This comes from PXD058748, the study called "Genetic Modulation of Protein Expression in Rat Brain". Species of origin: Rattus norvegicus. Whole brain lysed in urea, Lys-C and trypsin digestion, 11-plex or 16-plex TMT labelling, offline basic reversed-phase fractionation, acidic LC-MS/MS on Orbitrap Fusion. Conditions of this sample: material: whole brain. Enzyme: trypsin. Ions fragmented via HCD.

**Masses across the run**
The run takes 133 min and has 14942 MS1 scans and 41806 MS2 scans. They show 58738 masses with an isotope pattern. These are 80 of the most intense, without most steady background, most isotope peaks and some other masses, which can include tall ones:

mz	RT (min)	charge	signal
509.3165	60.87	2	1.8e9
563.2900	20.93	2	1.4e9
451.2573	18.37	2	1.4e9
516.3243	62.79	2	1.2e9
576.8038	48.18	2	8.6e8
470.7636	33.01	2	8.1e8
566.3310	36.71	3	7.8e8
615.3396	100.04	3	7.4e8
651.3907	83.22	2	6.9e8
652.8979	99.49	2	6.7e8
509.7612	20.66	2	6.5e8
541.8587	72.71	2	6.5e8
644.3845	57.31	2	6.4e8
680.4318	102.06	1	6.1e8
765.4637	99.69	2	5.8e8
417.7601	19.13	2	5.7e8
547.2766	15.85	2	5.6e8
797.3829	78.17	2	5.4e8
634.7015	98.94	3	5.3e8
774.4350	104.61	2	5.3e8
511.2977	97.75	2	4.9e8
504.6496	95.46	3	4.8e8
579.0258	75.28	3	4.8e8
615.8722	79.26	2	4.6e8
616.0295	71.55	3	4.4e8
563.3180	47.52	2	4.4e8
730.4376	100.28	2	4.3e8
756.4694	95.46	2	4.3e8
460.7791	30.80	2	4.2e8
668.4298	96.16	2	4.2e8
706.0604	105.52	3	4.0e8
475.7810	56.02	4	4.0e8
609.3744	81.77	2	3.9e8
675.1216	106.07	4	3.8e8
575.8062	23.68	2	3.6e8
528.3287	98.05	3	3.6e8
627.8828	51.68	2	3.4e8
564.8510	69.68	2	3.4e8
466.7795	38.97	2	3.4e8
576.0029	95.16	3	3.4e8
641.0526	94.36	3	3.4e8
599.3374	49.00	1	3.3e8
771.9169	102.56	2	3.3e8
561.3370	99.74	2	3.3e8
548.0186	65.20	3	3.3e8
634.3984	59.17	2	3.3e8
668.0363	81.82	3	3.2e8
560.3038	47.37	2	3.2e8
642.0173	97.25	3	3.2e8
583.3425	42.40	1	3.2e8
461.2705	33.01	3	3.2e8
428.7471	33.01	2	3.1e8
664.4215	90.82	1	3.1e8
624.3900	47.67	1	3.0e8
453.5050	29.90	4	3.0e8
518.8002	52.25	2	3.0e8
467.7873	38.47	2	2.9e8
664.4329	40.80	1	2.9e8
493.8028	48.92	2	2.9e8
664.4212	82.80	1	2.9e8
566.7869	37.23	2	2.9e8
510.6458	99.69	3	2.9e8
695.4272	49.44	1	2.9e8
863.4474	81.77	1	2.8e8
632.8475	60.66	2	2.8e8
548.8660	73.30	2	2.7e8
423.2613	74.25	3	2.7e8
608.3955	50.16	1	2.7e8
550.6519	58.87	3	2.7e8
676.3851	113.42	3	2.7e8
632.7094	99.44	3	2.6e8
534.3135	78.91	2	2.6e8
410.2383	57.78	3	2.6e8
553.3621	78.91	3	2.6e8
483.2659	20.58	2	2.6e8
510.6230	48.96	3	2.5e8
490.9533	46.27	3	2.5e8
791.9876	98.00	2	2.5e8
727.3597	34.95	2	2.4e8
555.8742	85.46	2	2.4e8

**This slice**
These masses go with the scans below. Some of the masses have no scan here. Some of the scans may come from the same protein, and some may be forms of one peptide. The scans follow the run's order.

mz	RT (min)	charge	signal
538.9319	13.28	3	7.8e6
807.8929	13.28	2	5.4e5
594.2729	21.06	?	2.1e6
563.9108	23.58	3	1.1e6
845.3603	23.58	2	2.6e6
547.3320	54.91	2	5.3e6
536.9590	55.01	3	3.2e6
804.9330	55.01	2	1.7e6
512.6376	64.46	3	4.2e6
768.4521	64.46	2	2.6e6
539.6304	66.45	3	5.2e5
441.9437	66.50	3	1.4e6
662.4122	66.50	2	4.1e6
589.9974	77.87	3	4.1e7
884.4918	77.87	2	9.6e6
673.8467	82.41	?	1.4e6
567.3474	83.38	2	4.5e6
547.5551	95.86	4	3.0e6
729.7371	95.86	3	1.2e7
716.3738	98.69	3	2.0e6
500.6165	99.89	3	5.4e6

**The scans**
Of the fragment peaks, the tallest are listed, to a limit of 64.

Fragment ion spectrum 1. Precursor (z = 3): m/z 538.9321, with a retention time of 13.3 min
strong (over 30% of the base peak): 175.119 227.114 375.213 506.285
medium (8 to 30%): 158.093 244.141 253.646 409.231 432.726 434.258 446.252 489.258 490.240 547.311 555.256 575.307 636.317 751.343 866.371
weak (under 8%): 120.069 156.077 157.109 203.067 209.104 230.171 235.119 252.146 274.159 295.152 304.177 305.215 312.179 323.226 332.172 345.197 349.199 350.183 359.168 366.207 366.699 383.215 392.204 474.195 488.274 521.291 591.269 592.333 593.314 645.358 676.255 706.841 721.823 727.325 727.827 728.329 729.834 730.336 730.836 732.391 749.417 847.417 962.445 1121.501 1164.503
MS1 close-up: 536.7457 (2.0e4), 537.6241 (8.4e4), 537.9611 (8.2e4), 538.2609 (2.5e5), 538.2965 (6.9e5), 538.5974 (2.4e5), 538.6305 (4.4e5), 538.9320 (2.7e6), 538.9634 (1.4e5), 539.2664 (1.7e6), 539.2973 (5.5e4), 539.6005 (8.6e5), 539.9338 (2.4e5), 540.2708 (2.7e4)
Best candidate: [+304.2071]-ESDDDSRPPHR
Probability correct: 99%
Annotation: 157.109: y1-H2O | 158.093: y1-NH3 | 175.119: y1 | 203.067: internal SD | 235.119: internal PH | 244.141: internal SR | 253.646: y4²⁺ | 295.152: y2-NH3 | 305.215: cleaved tag | 312.179: y2 | 332.172: internal PPH | 359.168: internal DSR | 366.207: y6-H2O²⁺ | 366.699: y6-NH3²⁺ | 375.213: y6²⁺ | 392.204: y3-NH3 | 409.231: y3 | 432.726: y7²⁺ | 434.258: b1 | 474.195: internal DDSR | 488.274: y4-H2O | 489.258: y4-NH3 | 490.240: y8²⁺ | 506.285: y4 | 521.291: b2 | 555.256: b7²⁺ | 591.269: y10²⁺ | 636.317: b3 | 645.358: y5-NH3 | 732.391: y6-NH3 | 749.417: y6 | 751.343: b4 | 847.417: y7-NH3 | 866.371: b5 | 962.445: y8-NH3 | 1164.503: y10-NH3

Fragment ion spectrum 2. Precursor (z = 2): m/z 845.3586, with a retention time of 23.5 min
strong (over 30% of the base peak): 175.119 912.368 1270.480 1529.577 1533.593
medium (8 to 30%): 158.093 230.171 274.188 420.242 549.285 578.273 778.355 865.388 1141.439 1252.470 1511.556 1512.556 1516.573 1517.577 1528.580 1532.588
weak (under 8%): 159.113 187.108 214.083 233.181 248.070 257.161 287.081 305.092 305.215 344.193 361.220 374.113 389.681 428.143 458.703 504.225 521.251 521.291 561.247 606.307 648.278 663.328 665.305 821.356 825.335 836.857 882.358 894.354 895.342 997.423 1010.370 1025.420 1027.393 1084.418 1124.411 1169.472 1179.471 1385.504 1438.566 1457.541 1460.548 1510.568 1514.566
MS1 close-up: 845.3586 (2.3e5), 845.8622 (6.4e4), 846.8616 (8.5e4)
Best candidate: [+304.2071]-DEGGDSC[+57.0215]SGC[+57.0215]SVR
Probability correct: 99%
Annotation: 158.093: y1-NH3 | 159.113: internal SV-CO | 175.119: y1 | 187.108: internal SV | 248.070: internal SC[+57.0215] | 257.161: y2-NH3 | 274.188: y2 | 287.081: internal C[+57.0215]SG-H2O | 305.092: internal C[+57.0215]SG | 305.215: cleaved tag | 344.193: y3-NH3 | 361.220: y3 | 420.242: b1 | 504.225: y4-NH3 | 521.251: y4 | 521.291: a2 | 549.285: b2 | 561.247: y5-NH3 | 578.273: y5 | 606.307: b3 | 648.278: y6-NH3 | 663.328: b4 | 665.305: y6 | 778.355: b5 | 825.335: y7 | 865.388: b6 | 894.354: y8-H2O | 895.342: y8-NH3 | 912.368: y8 | 997.423: a7 | 1010.370: y9-NH3 | 1025.420: b7 | 1027.393: y9 | 1084.418: y10 | 1124.411: y11-NH3 | 1141.439: y11 | 1169.472: b9 | 1252.470: y12-H2O | 1270.480: y12

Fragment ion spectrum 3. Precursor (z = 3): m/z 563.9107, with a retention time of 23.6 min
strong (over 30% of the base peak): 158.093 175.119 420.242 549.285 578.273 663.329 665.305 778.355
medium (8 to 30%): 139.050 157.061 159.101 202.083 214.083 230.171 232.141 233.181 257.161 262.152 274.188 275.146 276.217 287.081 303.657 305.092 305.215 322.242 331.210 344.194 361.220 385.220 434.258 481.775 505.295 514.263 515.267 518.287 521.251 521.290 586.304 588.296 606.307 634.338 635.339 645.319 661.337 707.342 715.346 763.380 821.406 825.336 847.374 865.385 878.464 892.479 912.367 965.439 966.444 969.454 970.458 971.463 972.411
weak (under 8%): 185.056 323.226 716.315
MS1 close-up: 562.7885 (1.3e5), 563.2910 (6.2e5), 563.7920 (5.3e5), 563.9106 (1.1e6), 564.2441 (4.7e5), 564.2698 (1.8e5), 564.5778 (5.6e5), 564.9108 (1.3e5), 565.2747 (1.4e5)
The same neutral mass as scan 2, in a different charge state and at about the same time. Shared peaks include scan 2's y1, y2, y3, y4, y5, y6, y7 and y8.
Best candidate: [+304.2071]-DEGGDSC[+57.0215]SGC[+57.0215]SVR
Probability correct: 99%
Annotation: 158.093: y1-NH3 | 175.119: y1 | 257.161: y2-NH3 | 274.188: y2 | 287.081: internal C[+57.0215]SG-H2O | 305.092: internal C[+57.0215]SG | 305.215: cleaved tag | 344.194: y3-NH3 | 361.220: y3 | 420.242: b1 | 521.251: y4 | 521.290: a2 | 549.285: b2 | 578.273: y5 | 588.296: b3-H2O | 606.307: b3 | 645.319: b4-H2O | 663.329: b4 | 665.305: y6 | 778.355: b5 | 825.336: y7 | 847.374: b6-H2O | 865.385: b6 | 912.367: y8

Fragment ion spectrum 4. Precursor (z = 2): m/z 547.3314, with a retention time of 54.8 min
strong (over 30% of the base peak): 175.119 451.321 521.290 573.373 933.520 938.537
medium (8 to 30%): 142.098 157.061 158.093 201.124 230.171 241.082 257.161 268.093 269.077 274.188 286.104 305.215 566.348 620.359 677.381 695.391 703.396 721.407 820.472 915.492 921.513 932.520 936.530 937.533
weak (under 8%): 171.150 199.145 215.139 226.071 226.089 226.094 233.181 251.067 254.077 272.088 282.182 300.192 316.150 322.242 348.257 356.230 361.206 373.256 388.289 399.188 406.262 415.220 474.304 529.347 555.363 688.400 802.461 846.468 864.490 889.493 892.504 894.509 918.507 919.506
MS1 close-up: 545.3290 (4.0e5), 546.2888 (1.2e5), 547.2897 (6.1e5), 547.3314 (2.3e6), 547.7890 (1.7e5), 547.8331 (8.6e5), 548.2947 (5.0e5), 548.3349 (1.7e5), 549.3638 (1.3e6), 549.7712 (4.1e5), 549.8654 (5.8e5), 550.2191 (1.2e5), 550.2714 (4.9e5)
Best candidate: [+304.2071]-TDVTVVR
Probability correct: 99%
Annotation: 158.093: y1-NH3 | 171.150: internal VV-CO | 175.119: y1 | 199.145: internal VV | 201.124: internal VT | 257.161: y2-NH3 | 274.188: y2 | 282.182: internal VTV-H2O | 300.192: internal VTV | 305.215: cleaved tag | 316.150: internal DVT | 356.230: y3-NH3 | 373.256: y3 | 406.262: b1 | 415.220: internal DVTV | 474.304: y4 | 521.290: b2 | 555.363: y5-H2O | 573.373: y5 | 620.359: b3 | 688.400: y6 | 703.396: b4-H2O | 721.407: b4 | 802.461: b5-H2O | 820.472: b5

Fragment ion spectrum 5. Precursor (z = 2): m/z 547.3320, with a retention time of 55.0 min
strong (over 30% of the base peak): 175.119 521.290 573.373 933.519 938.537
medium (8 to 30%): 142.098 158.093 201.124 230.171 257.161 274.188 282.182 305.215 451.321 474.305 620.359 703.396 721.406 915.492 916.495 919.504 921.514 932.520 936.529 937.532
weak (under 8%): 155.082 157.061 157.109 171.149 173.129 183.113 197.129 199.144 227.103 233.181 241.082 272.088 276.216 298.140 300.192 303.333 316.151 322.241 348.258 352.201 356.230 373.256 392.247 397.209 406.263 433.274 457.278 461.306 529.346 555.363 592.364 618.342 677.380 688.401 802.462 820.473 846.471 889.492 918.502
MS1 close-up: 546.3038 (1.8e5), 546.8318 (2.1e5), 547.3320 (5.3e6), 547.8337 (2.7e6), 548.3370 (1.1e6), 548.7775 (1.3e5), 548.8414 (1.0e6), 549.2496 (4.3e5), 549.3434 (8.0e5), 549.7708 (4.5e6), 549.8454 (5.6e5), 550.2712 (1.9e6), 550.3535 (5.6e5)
The same precursor as scan 4 and at about the same time. Recurring here: scan 4's b4, b5, y1, y2, y3, y4, y5 and y6.
Best candidate: [+304.2071]-TDVTVVR
Probability correct: 99%
Annotation: 157.109: y1-H2O | 158.093: y1-NH3 | 171.149: internal VV-CO | 173.129: internal VT-CO | 175.119: y1 | 183.113: internal VT-H2O | 199.144: internal VV | 201.124: internal VT | 257.161: y2-NH3 | 274.188: y2 | 282.182: internal VTV-H2O | 298.140: internal DVT-H2O | 300.192: internal VTV | 305.215: cleaved tag | 316.151: internal DVT | 356.230: y3-NH3 | 373.256: y3 | 406.263: b1 | 457.278: y4-NH3 | 474.305: y4 | 521.290: b2 | 555.363: y5-H2O | 573.373: y5 | 592.364: a3 | 620.359: b3 | 688.401: y6 | 703.396: b4-H2O | 721.406: b4 | 802.462: b5-H2O | 820.473: b5

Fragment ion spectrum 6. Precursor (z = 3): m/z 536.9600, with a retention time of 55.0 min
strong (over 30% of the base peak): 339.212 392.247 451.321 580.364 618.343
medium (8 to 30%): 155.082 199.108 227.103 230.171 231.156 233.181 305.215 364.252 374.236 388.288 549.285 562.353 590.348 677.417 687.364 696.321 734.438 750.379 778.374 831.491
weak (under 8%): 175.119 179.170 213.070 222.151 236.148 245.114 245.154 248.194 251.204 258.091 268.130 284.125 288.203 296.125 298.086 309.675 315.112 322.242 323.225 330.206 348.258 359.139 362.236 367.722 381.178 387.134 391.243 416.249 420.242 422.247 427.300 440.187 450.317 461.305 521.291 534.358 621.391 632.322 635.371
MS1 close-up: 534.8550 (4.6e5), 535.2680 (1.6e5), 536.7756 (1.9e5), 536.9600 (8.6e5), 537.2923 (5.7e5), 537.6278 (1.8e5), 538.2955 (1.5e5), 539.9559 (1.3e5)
Best candidate: [+304.2071]-SPEC[+57.0215]PGPEK[+304.2071]
Probability correct: 99%
Annotation: 155.082: internal PG | 199.108: internal PE-CO | 227.103: internal PE | 258.091: internal C[+57.0215]P | 284.125: internal GPE | 305.215: cleaved tag | 315.112: internal C[+57.0215]PG | 330.206: y3-H2O²⁺ | 339.212: y3²⁺ | 364.252: a1 | 367.722: y4²⁺ | 381.178: internal PGPE | 387.134: internal PEC[+57.0215] | 392.247: b1 | 416.249: y5²⁺ | 451.321: y1 | 461.305: a2 | 562.353: y2-H2O | 580.364: y2 | 590.348: a3 | 618.343: b3 | 677.417: y3 | 734.438: y4 | 750.379: a4 | 778.374: b4 | 831.491: y5

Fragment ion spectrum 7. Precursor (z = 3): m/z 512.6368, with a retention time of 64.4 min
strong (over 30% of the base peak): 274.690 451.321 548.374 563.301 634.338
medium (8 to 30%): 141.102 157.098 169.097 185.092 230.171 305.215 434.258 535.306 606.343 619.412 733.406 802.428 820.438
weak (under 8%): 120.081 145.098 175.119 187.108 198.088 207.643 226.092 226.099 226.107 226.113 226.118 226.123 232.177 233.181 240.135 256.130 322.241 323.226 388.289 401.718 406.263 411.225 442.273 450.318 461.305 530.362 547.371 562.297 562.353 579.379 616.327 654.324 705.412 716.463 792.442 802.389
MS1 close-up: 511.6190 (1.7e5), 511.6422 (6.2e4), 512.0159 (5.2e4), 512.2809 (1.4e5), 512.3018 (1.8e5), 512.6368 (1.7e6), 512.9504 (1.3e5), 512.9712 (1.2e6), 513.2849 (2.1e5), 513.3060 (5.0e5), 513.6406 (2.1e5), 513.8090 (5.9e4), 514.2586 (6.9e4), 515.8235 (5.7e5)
Best candidate: [+304.2071]-EEAVSPAPK[+304.2071]
Probability correct: 99%
Annotation: 141.102: internal PA-CO | 157.098: internal SP-CO | 169.097: internal PA | 185.092: internal SP | 187.108: internal VS | 256.130: internal SPA | 274.690: y2²⁺ | 305.215: cleaved tag | 406.263: a1 | 434.258: b1 | 451.321: y1 | 530.362: y2-H2O | 535.306: a2 | 548.374: y2 | 563.301: b2 | 606.343: a3 | 616.327: b3-H2O | 619.412: y3 | 634.338: b3 | 705.412: a4 | 716.463: y4 | 733.406: b4 | 792.442: a5 | 802.428: b5-H2O | 820.438: b5

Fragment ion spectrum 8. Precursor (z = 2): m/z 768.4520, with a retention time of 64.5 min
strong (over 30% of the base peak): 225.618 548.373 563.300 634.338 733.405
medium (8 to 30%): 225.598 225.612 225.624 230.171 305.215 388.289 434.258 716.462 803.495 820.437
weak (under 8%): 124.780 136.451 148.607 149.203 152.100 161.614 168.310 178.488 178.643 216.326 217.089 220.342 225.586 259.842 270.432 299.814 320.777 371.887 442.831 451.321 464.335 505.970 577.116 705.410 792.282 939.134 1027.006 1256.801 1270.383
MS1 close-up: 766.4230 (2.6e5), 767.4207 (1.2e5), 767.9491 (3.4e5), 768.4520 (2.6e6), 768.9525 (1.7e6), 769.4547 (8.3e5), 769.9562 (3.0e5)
Same neutral mass as scan 7, in a different charge state and at about the same time. The peaks in common include that scan's b1, b2, b3, b4, b5, y1, y2 and y4.
Best candidate: [+304.2071]-EEAVSPAPK[+304.2071]
Probability correct: 99%
Annotation: 305.215: cleaved tag | 434.258: b1 | 451.321: y1 | 548.373: y2 | 563.300: b2 | 634.338: b3 | 705.410: a4 | 716.462: y4 | 733.405: b4 | 803.495: y5 | 820.437: b5

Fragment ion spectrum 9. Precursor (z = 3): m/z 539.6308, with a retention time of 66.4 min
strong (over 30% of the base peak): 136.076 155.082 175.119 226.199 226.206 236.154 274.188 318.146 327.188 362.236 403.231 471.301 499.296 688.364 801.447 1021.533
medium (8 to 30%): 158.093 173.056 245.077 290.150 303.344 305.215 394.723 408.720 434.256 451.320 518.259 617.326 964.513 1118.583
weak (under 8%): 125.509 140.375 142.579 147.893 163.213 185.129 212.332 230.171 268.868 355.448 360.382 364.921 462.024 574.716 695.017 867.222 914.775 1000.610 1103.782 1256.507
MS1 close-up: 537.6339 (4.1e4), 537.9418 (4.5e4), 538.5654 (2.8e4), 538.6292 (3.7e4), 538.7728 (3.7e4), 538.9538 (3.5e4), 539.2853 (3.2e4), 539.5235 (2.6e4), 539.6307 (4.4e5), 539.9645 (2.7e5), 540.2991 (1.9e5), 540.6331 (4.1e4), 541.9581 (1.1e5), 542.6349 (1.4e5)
Best candidate: [+304.2071]-GHPGYIAVDEVR
Probability correct: 99%
Annotation: 136.076: immonium Y | 155.082: internal PG | 158.093: y1-NH3 | 175.119: y1 | 185.129: internal IA | 245.077: internal DE | 274.188: y2 | 305.215: cleaved tag | 318.146: internal PGY | 327.188: b4²⁺ | 362.236: b1 | 403.231: y3 | 408.720: b5²⁺ | 471.301: a2 | 499.296: b2 | 518.259: y4 | 617.326: y5 | 688.364: y6 | 801.447: y7 | 964.513: y8 | 1021.533: y9 | 1118.583: y10

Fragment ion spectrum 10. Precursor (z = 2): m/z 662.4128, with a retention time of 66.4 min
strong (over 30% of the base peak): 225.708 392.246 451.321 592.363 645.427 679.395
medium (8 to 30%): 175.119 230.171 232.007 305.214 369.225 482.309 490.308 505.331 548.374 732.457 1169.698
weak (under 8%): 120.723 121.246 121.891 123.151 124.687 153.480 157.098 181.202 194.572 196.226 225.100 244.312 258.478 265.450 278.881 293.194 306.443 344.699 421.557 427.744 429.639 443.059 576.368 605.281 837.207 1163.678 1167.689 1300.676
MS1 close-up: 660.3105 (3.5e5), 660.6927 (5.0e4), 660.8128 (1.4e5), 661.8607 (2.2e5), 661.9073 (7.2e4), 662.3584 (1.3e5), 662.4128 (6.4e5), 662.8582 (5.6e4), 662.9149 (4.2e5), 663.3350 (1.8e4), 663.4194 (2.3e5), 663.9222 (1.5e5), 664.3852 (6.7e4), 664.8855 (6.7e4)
Best candidate: [+304.2071]-SLSSPPK[+304.2071]
Probability correct: 90%
Annotation: 305.214: cleaved tag | 392.246: b1 | 451.321: y1 | 505.331: b2 | 548.374: y2 | 592.363: b3 | 645.427: y3 | 679.395: b4 | 732.457: y4

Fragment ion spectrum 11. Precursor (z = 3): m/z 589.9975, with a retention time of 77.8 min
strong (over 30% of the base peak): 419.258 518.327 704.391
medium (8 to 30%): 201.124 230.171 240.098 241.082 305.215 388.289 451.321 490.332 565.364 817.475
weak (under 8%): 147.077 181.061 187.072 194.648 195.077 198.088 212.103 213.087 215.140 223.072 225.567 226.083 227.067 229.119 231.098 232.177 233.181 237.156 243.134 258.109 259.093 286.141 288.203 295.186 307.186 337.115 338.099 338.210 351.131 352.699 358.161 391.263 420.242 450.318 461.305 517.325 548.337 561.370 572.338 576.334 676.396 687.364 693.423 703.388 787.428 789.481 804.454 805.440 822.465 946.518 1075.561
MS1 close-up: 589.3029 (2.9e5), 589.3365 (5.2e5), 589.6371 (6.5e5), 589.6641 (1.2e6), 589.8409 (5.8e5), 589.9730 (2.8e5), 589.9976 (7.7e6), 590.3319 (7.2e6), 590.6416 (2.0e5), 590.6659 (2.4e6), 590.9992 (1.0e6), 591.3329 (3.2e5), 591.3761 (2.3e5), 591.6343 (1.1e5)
Best candidate: [+304.2071]-NVADLEEQNK[+304.2071]
Probability correct: 99%
Annotation: 187.072: internal AD | 201.124: internal DL-CO | 215.140: internal LE-CO | 229.119: internal DL | 231.098: internal EE-CO | 240.098: internal EQ-H2O | 241.082: internal EE-H2O | 243.134: internal LE | 258.109: internal EQ | 259.093: internal EE | 286.141: internal VAD | 305.215: cleaved tag | 358.161: internal DLE | 391.263: a1 | 419.258: b1 | 451.321: y1 | 490.332: a2 | 518.327: b2 | 548.337: y2-NH3 | 561.370: a3 | 565.364: y2 | 572.338: b3-NH3 | 676.396: y3-NH3 | 687.364: b4-NH3 | 693.423: y3 | 704.391: b4 | 789.481: a5 | 804.454: y4-H2O | 805.440: y4-NH3 | 817.475: b5 | 822.465: y4 | 946.518: b6 | 1075.561: b7

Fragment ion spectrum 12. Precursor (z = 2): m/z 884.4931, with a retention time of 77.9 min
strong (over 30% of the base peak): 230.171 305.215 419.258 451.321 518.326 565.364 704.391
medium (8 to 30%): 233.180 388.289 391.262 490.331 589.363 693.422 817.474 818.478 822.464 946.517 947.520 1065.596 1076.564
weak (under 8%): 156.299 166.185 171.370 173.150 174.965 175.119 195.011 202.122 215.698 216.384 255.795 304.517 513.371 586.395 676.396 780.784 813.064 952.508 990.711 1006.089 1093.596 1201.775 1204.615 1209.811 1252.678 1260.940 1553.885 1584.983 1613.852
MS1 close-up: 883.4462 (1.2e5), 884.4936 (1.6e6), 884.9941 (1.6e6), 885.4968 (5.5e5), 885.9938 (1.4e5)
The same neutral mass as scan 11, at another charge and at about the same time. Recurring here: scan 11's b2, b4, b5, b6, y1, y2, y3 and y4.
Best candidate: [+304.2071]-NVADLEEQNK[+304.2071]
Probability correct: 99%
Annotation: 305.215: cleaved tag | 391.262: a1 | 419.258: b1 | 451.321: y1 | 490.331: a2 | 518.326: b2 | 565.364: y2 | 589.363: b3 | 676.396: y3-NH3 | 693.422: y3 | 704.391: b4 | 817.474: b5 | 822.464: y4 | 946.517: b6

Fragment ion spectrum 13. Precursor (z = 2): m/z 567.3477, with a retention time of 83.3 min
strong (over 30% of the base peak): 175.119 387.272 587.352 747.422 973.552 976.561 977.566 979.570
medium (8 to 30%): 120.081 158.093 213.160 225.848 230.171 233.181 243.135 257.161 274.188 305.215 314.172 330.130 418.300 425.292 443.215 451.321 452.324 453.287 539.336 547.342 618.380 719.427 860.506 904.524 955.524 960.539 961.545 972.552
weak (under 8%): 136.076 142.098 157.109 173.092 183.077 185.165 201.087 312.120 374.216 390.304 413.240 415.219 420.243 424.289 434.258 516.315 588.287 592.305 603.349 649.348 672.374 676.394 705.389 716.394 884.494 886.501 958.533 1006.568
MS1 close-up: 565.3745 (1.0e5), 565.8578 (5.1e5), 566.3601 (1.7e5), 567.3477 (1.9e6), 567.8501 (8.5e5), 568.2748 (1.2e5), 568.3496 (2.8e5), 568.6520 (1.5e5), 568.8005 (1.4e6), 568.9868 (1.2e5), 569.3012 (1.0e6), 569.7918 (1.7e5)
Best candidate: [+304.2071]-LEAEIVR
Probability correct: 90%
Annotation: 157.109: y1-H2O | 158.093: y1-NH3 | 173.092: internal EA-CO | 175.119: y1 | 183.077: internal EA-H2O | 185.165: internal IV-CO | 201.087: internal EA | 213.160: internal IV | 243.135: internal EI | 257.161: y2-NH3 | 274.188: y2 | 305.215: cleaved tag | 312.120: internal EAE-H2O | 314.172: internal AEI | 330.130: internal EAE | 387.272: y3 | 390.304: a1 | 413.240: internal AEIV | 418.300: b1 | 443.215: internal EAEI | 516.315: y4 | 547.342: b2 | 587.352: y5 | 618.380: b3 | 716.394: y6 | 719.427: a4 | 747.422: b4 | 860.506: b5

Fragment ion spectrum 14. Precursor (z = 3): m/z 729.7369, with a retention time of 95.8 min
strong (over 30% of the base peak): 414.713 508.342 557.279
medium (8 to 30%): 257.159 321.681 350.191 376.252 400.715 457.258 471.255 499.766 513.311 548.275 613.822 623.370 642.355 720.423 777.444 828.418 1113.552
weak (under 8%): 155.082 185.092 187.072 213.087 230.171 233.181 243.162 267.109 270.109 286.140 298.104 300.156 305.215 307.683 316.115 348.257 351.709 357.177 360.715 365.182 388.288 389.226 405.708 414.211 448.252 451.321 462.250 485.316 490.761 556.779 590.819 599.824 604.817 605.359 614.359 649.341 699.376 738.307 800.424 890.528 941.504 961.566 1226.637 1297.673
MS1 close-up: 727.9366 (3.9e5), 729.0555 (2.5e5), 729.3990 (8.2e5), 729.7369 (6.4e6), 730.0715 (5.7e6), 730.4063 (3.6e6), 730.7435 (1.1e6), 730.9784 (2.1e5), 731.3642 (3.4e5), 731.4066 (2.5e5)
Best candidate: [+304.2071]-AHEGEIGDLALGPDGK[+304.2071]
Probability correct: 99%
Annotation: 155.082: internal GP | 185.092: internal PD-CO | 187.072: internal EG | 213.087: internal PD | 257.159: b2²⁺ | 267.109: internal HE | 270.109: internal GPD | 286.140: internal IGD | 298.104: internal EGE-H2O | 300.156: internal GEI | 305.215: cleaved tag | 316.115: internal EGE | 321.681: b3²⁺ | 348.257: a1 | 350.191: b4²⁺ | 351.709: y4-H2O²⁺ | 357.177: internal GEIG | 360.715: y4²⁺ | 376.252: b1 | 389.226: y5²⁺ | 405.708: b5-H2O²⁺ | 414.713: b5²⁺ | 451.321: y1 | 462.250: b6-H2O²⁺ | 471.255: b6²⁺ | 485.316: a2 | 490.761: b7-H2O²⁺ | 499.766: b7²⁺ | 508.342: y2 | 513.311: b2 | 548.275: b8-H2O²⁺ | 557.279: b8²⁺ | 604.817: b9-H2O²⁺ | 605.359: y3-H2O | 613.822: b9²⁺ | 614.359: a3 | 623.370: y3 | 642.355: b3 | 649.341: b10²⁺ | 699.376: b4 | 720.423: y4 | 777.444: y5 | 800.424: a5 | 828.418: b5 | 890.528: y6 | 941.504: b6 | 961.566: y7 | 1113.552: b8 | 1226.637: b9 | 1297.673: b10

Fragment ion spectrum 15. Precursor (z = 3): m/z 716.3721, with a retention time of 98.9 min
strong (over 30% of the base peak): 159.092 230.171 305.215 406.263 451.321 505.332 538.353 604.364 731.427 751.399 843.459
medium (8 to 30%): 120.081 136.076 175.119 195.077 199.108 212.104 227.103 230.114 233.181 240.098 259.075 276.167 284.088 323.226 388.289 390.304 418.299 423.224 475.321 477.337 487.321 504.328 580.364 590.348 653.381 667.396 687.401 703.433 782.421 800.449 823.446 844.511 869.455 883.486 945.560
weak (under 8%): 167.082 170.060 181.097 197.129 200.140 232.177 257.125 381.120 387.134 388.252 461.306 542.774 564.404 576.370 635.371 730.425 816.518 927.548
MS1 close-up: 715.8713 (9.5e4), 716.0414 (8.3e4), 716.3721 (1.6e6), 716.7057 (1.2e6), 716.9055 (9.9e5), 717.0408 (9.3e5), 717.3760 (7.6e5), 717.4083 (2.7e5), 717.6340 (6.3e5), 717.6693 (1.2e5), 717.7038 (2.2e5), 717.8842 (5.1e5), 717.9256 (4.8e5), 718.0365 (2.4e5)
Best candidate: [+304.2071]-LGEM[+15.9949]WNNLSDSEK[+304.2071]
Probability correct: 99%
Annotation: 159.092: immonium W | 305.215: cleaved tag | 390.304: a1 | 418.299: b1 | 451.321: y1 | 475.321: b2 | 576.370: a3 | 580.364: y2 | 604.364: b3 | 667.396: y3 | 687.401: b4-CH4SO | 751.399: b4 | 782.421: y4 | 869.455: y5

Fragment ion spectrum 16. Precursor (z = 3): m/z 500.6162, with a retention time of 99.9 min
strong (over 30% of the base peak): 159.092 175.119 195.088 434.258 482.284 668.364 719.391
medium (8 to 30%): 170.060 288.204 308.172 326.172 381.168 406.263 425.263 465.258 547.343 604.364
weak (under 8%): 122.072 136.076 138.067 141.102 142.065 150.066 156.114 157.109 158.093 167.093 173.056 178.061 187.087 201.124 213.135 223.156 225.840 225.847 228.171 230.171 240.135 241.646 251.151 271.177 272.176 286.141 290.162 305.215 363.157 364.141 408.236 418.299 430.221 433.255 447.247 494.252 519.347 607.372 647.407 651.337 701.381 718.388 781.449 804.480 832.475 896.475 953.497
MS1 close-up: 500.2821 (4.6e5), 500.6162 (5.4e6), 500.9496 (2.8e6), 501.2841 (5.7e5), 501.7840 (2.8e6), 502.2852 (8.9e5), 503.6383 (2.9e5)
Best candidate: [+304.2071]-EIGDLWGHLR
Probability correct: 99%
Annotation: 157.109: y1-H2O | 158.093: y1-NH3 | 159.092: immonium W | 167.093: internal GH-CO | 173.056: internal GD | 175.119: y1 | 195.088: internal GH | 213.135: y3²⁺ | 223.156: internal HL-CO | 241.646: y4²⁺ | 251.151: internal HL | 271.177: y2-NH3 | 286.141: internal IGD | 288.204: y2 | 305.215: cleaved tag | 308.172: internal GHL | 326.172: y5-NH3²⁺ | 381.168: internal WGH | 406.263: a1 | 408.236: y3-NH3 | 425.263: y3 | 434.258: b1 | 465.258: y4-NH3 | 482.284: y4 | 494.252: internal LWGH | 519.347: a2 | 547.343: b2 | 604.364: b3 | 651.337: y5-NH3 | 668.364: y5 | 701.381: b4-H2O | 719.391: b4 | 781.449: y6 | 804.480: a5 | 832.475: b5 | 896.475: y7 | 953.497: y8

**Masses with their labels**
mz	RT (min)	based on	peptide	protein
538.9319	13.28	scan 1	[+304.2071]-ESDDDSRPPHR	Mtcl3
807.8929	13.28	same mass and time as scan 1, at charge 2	[+304.2071]-ESDDDSRPPHR	Mtcl3
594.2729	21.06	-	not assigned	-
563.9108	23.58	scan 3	[+304.2071]-DEGGDSC[+57.0215]SGC[+57.0215]SVR	Wdfy3
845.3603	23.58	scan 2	[+304.2071]-DEGGDSC[+57.0215]SGC[+57.0215]SVR	Wdfy3
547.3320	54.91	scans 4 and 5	[+304.2071]-TDVTVVR	Map3k5
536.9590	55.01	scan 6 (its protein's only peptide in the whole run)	[+304.2071]-SPEC[+57.0215]PGPEK[+304.2071]	Fetub (rests on one peptide)
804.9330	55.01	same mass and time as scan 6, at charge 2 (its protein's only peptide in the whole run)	[+304.2071]-SPEC[+57.0215]PGPEK[+304.2071]	Fetub (rests on one peptide)
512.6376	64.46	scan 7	[+304.2071]-EEAVSPAPK[+304.2071]	Ccdc9
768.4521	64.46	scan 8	[+304.2071]-EEAVSPAPK[+304.2071]	Ccdc9
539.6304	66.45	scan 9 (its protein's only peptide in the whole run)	[+304.2071]-GHPGYIAVDEVR	Ptprt (rests on one peptide)
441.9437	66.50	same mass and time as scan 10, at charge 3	[+304.2071]-SLSSPPK[+304.2071]	Wdfy3
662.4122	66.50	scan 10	[+304.2071]-SLSSPPK[+304.2071]	Wdfy3
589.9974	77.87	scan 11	[+304.2071]-NVADLEEQNK[+304.2071]	Mtcl3
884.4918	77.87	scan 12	[+304.2071]-NVADLEEQNK[+304.2071]	Mtcl3
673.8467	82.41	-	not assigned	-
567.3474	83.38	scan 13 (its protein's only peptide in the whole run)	[+304.2071]-LEAEIVR	Sgpl1 (rests on one peptide)
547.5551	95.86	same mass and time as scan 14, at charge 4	[+304.2071]-AHEGEIGDLALGPDGK[+304.2071]	Preb
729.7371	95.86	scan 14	[+304.2071]-AHEGEIGDLALGPDGK[+304.2071]	Preb
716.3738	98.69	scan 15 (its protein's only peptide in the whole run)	[+304.2071]-LGEM[+15.9949]WNNLSDSEK[+304.2071]	Hmgb3 (rests on one peptide)
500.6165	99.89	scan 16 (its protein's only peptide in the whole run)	[+304.2071]-EIGDLWGHLR	Hip1r (rests on one peptide)

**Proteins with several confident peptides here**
- Scans 1, 11 and 12: 2 peptides of MTCL family member 3 (Mtcl3, A0ABK0L8H3). These scans cover residues 659-668 and 758-768 of its 974 residues.
- Scans 2, 3 and 10: 2 peptides of WD repeat and FYVE domain-containing protein 3 (Wdfy3, A0A8I6A7K7). These scans cover residues 664-670 and 3453-3465 of its 3525 residues.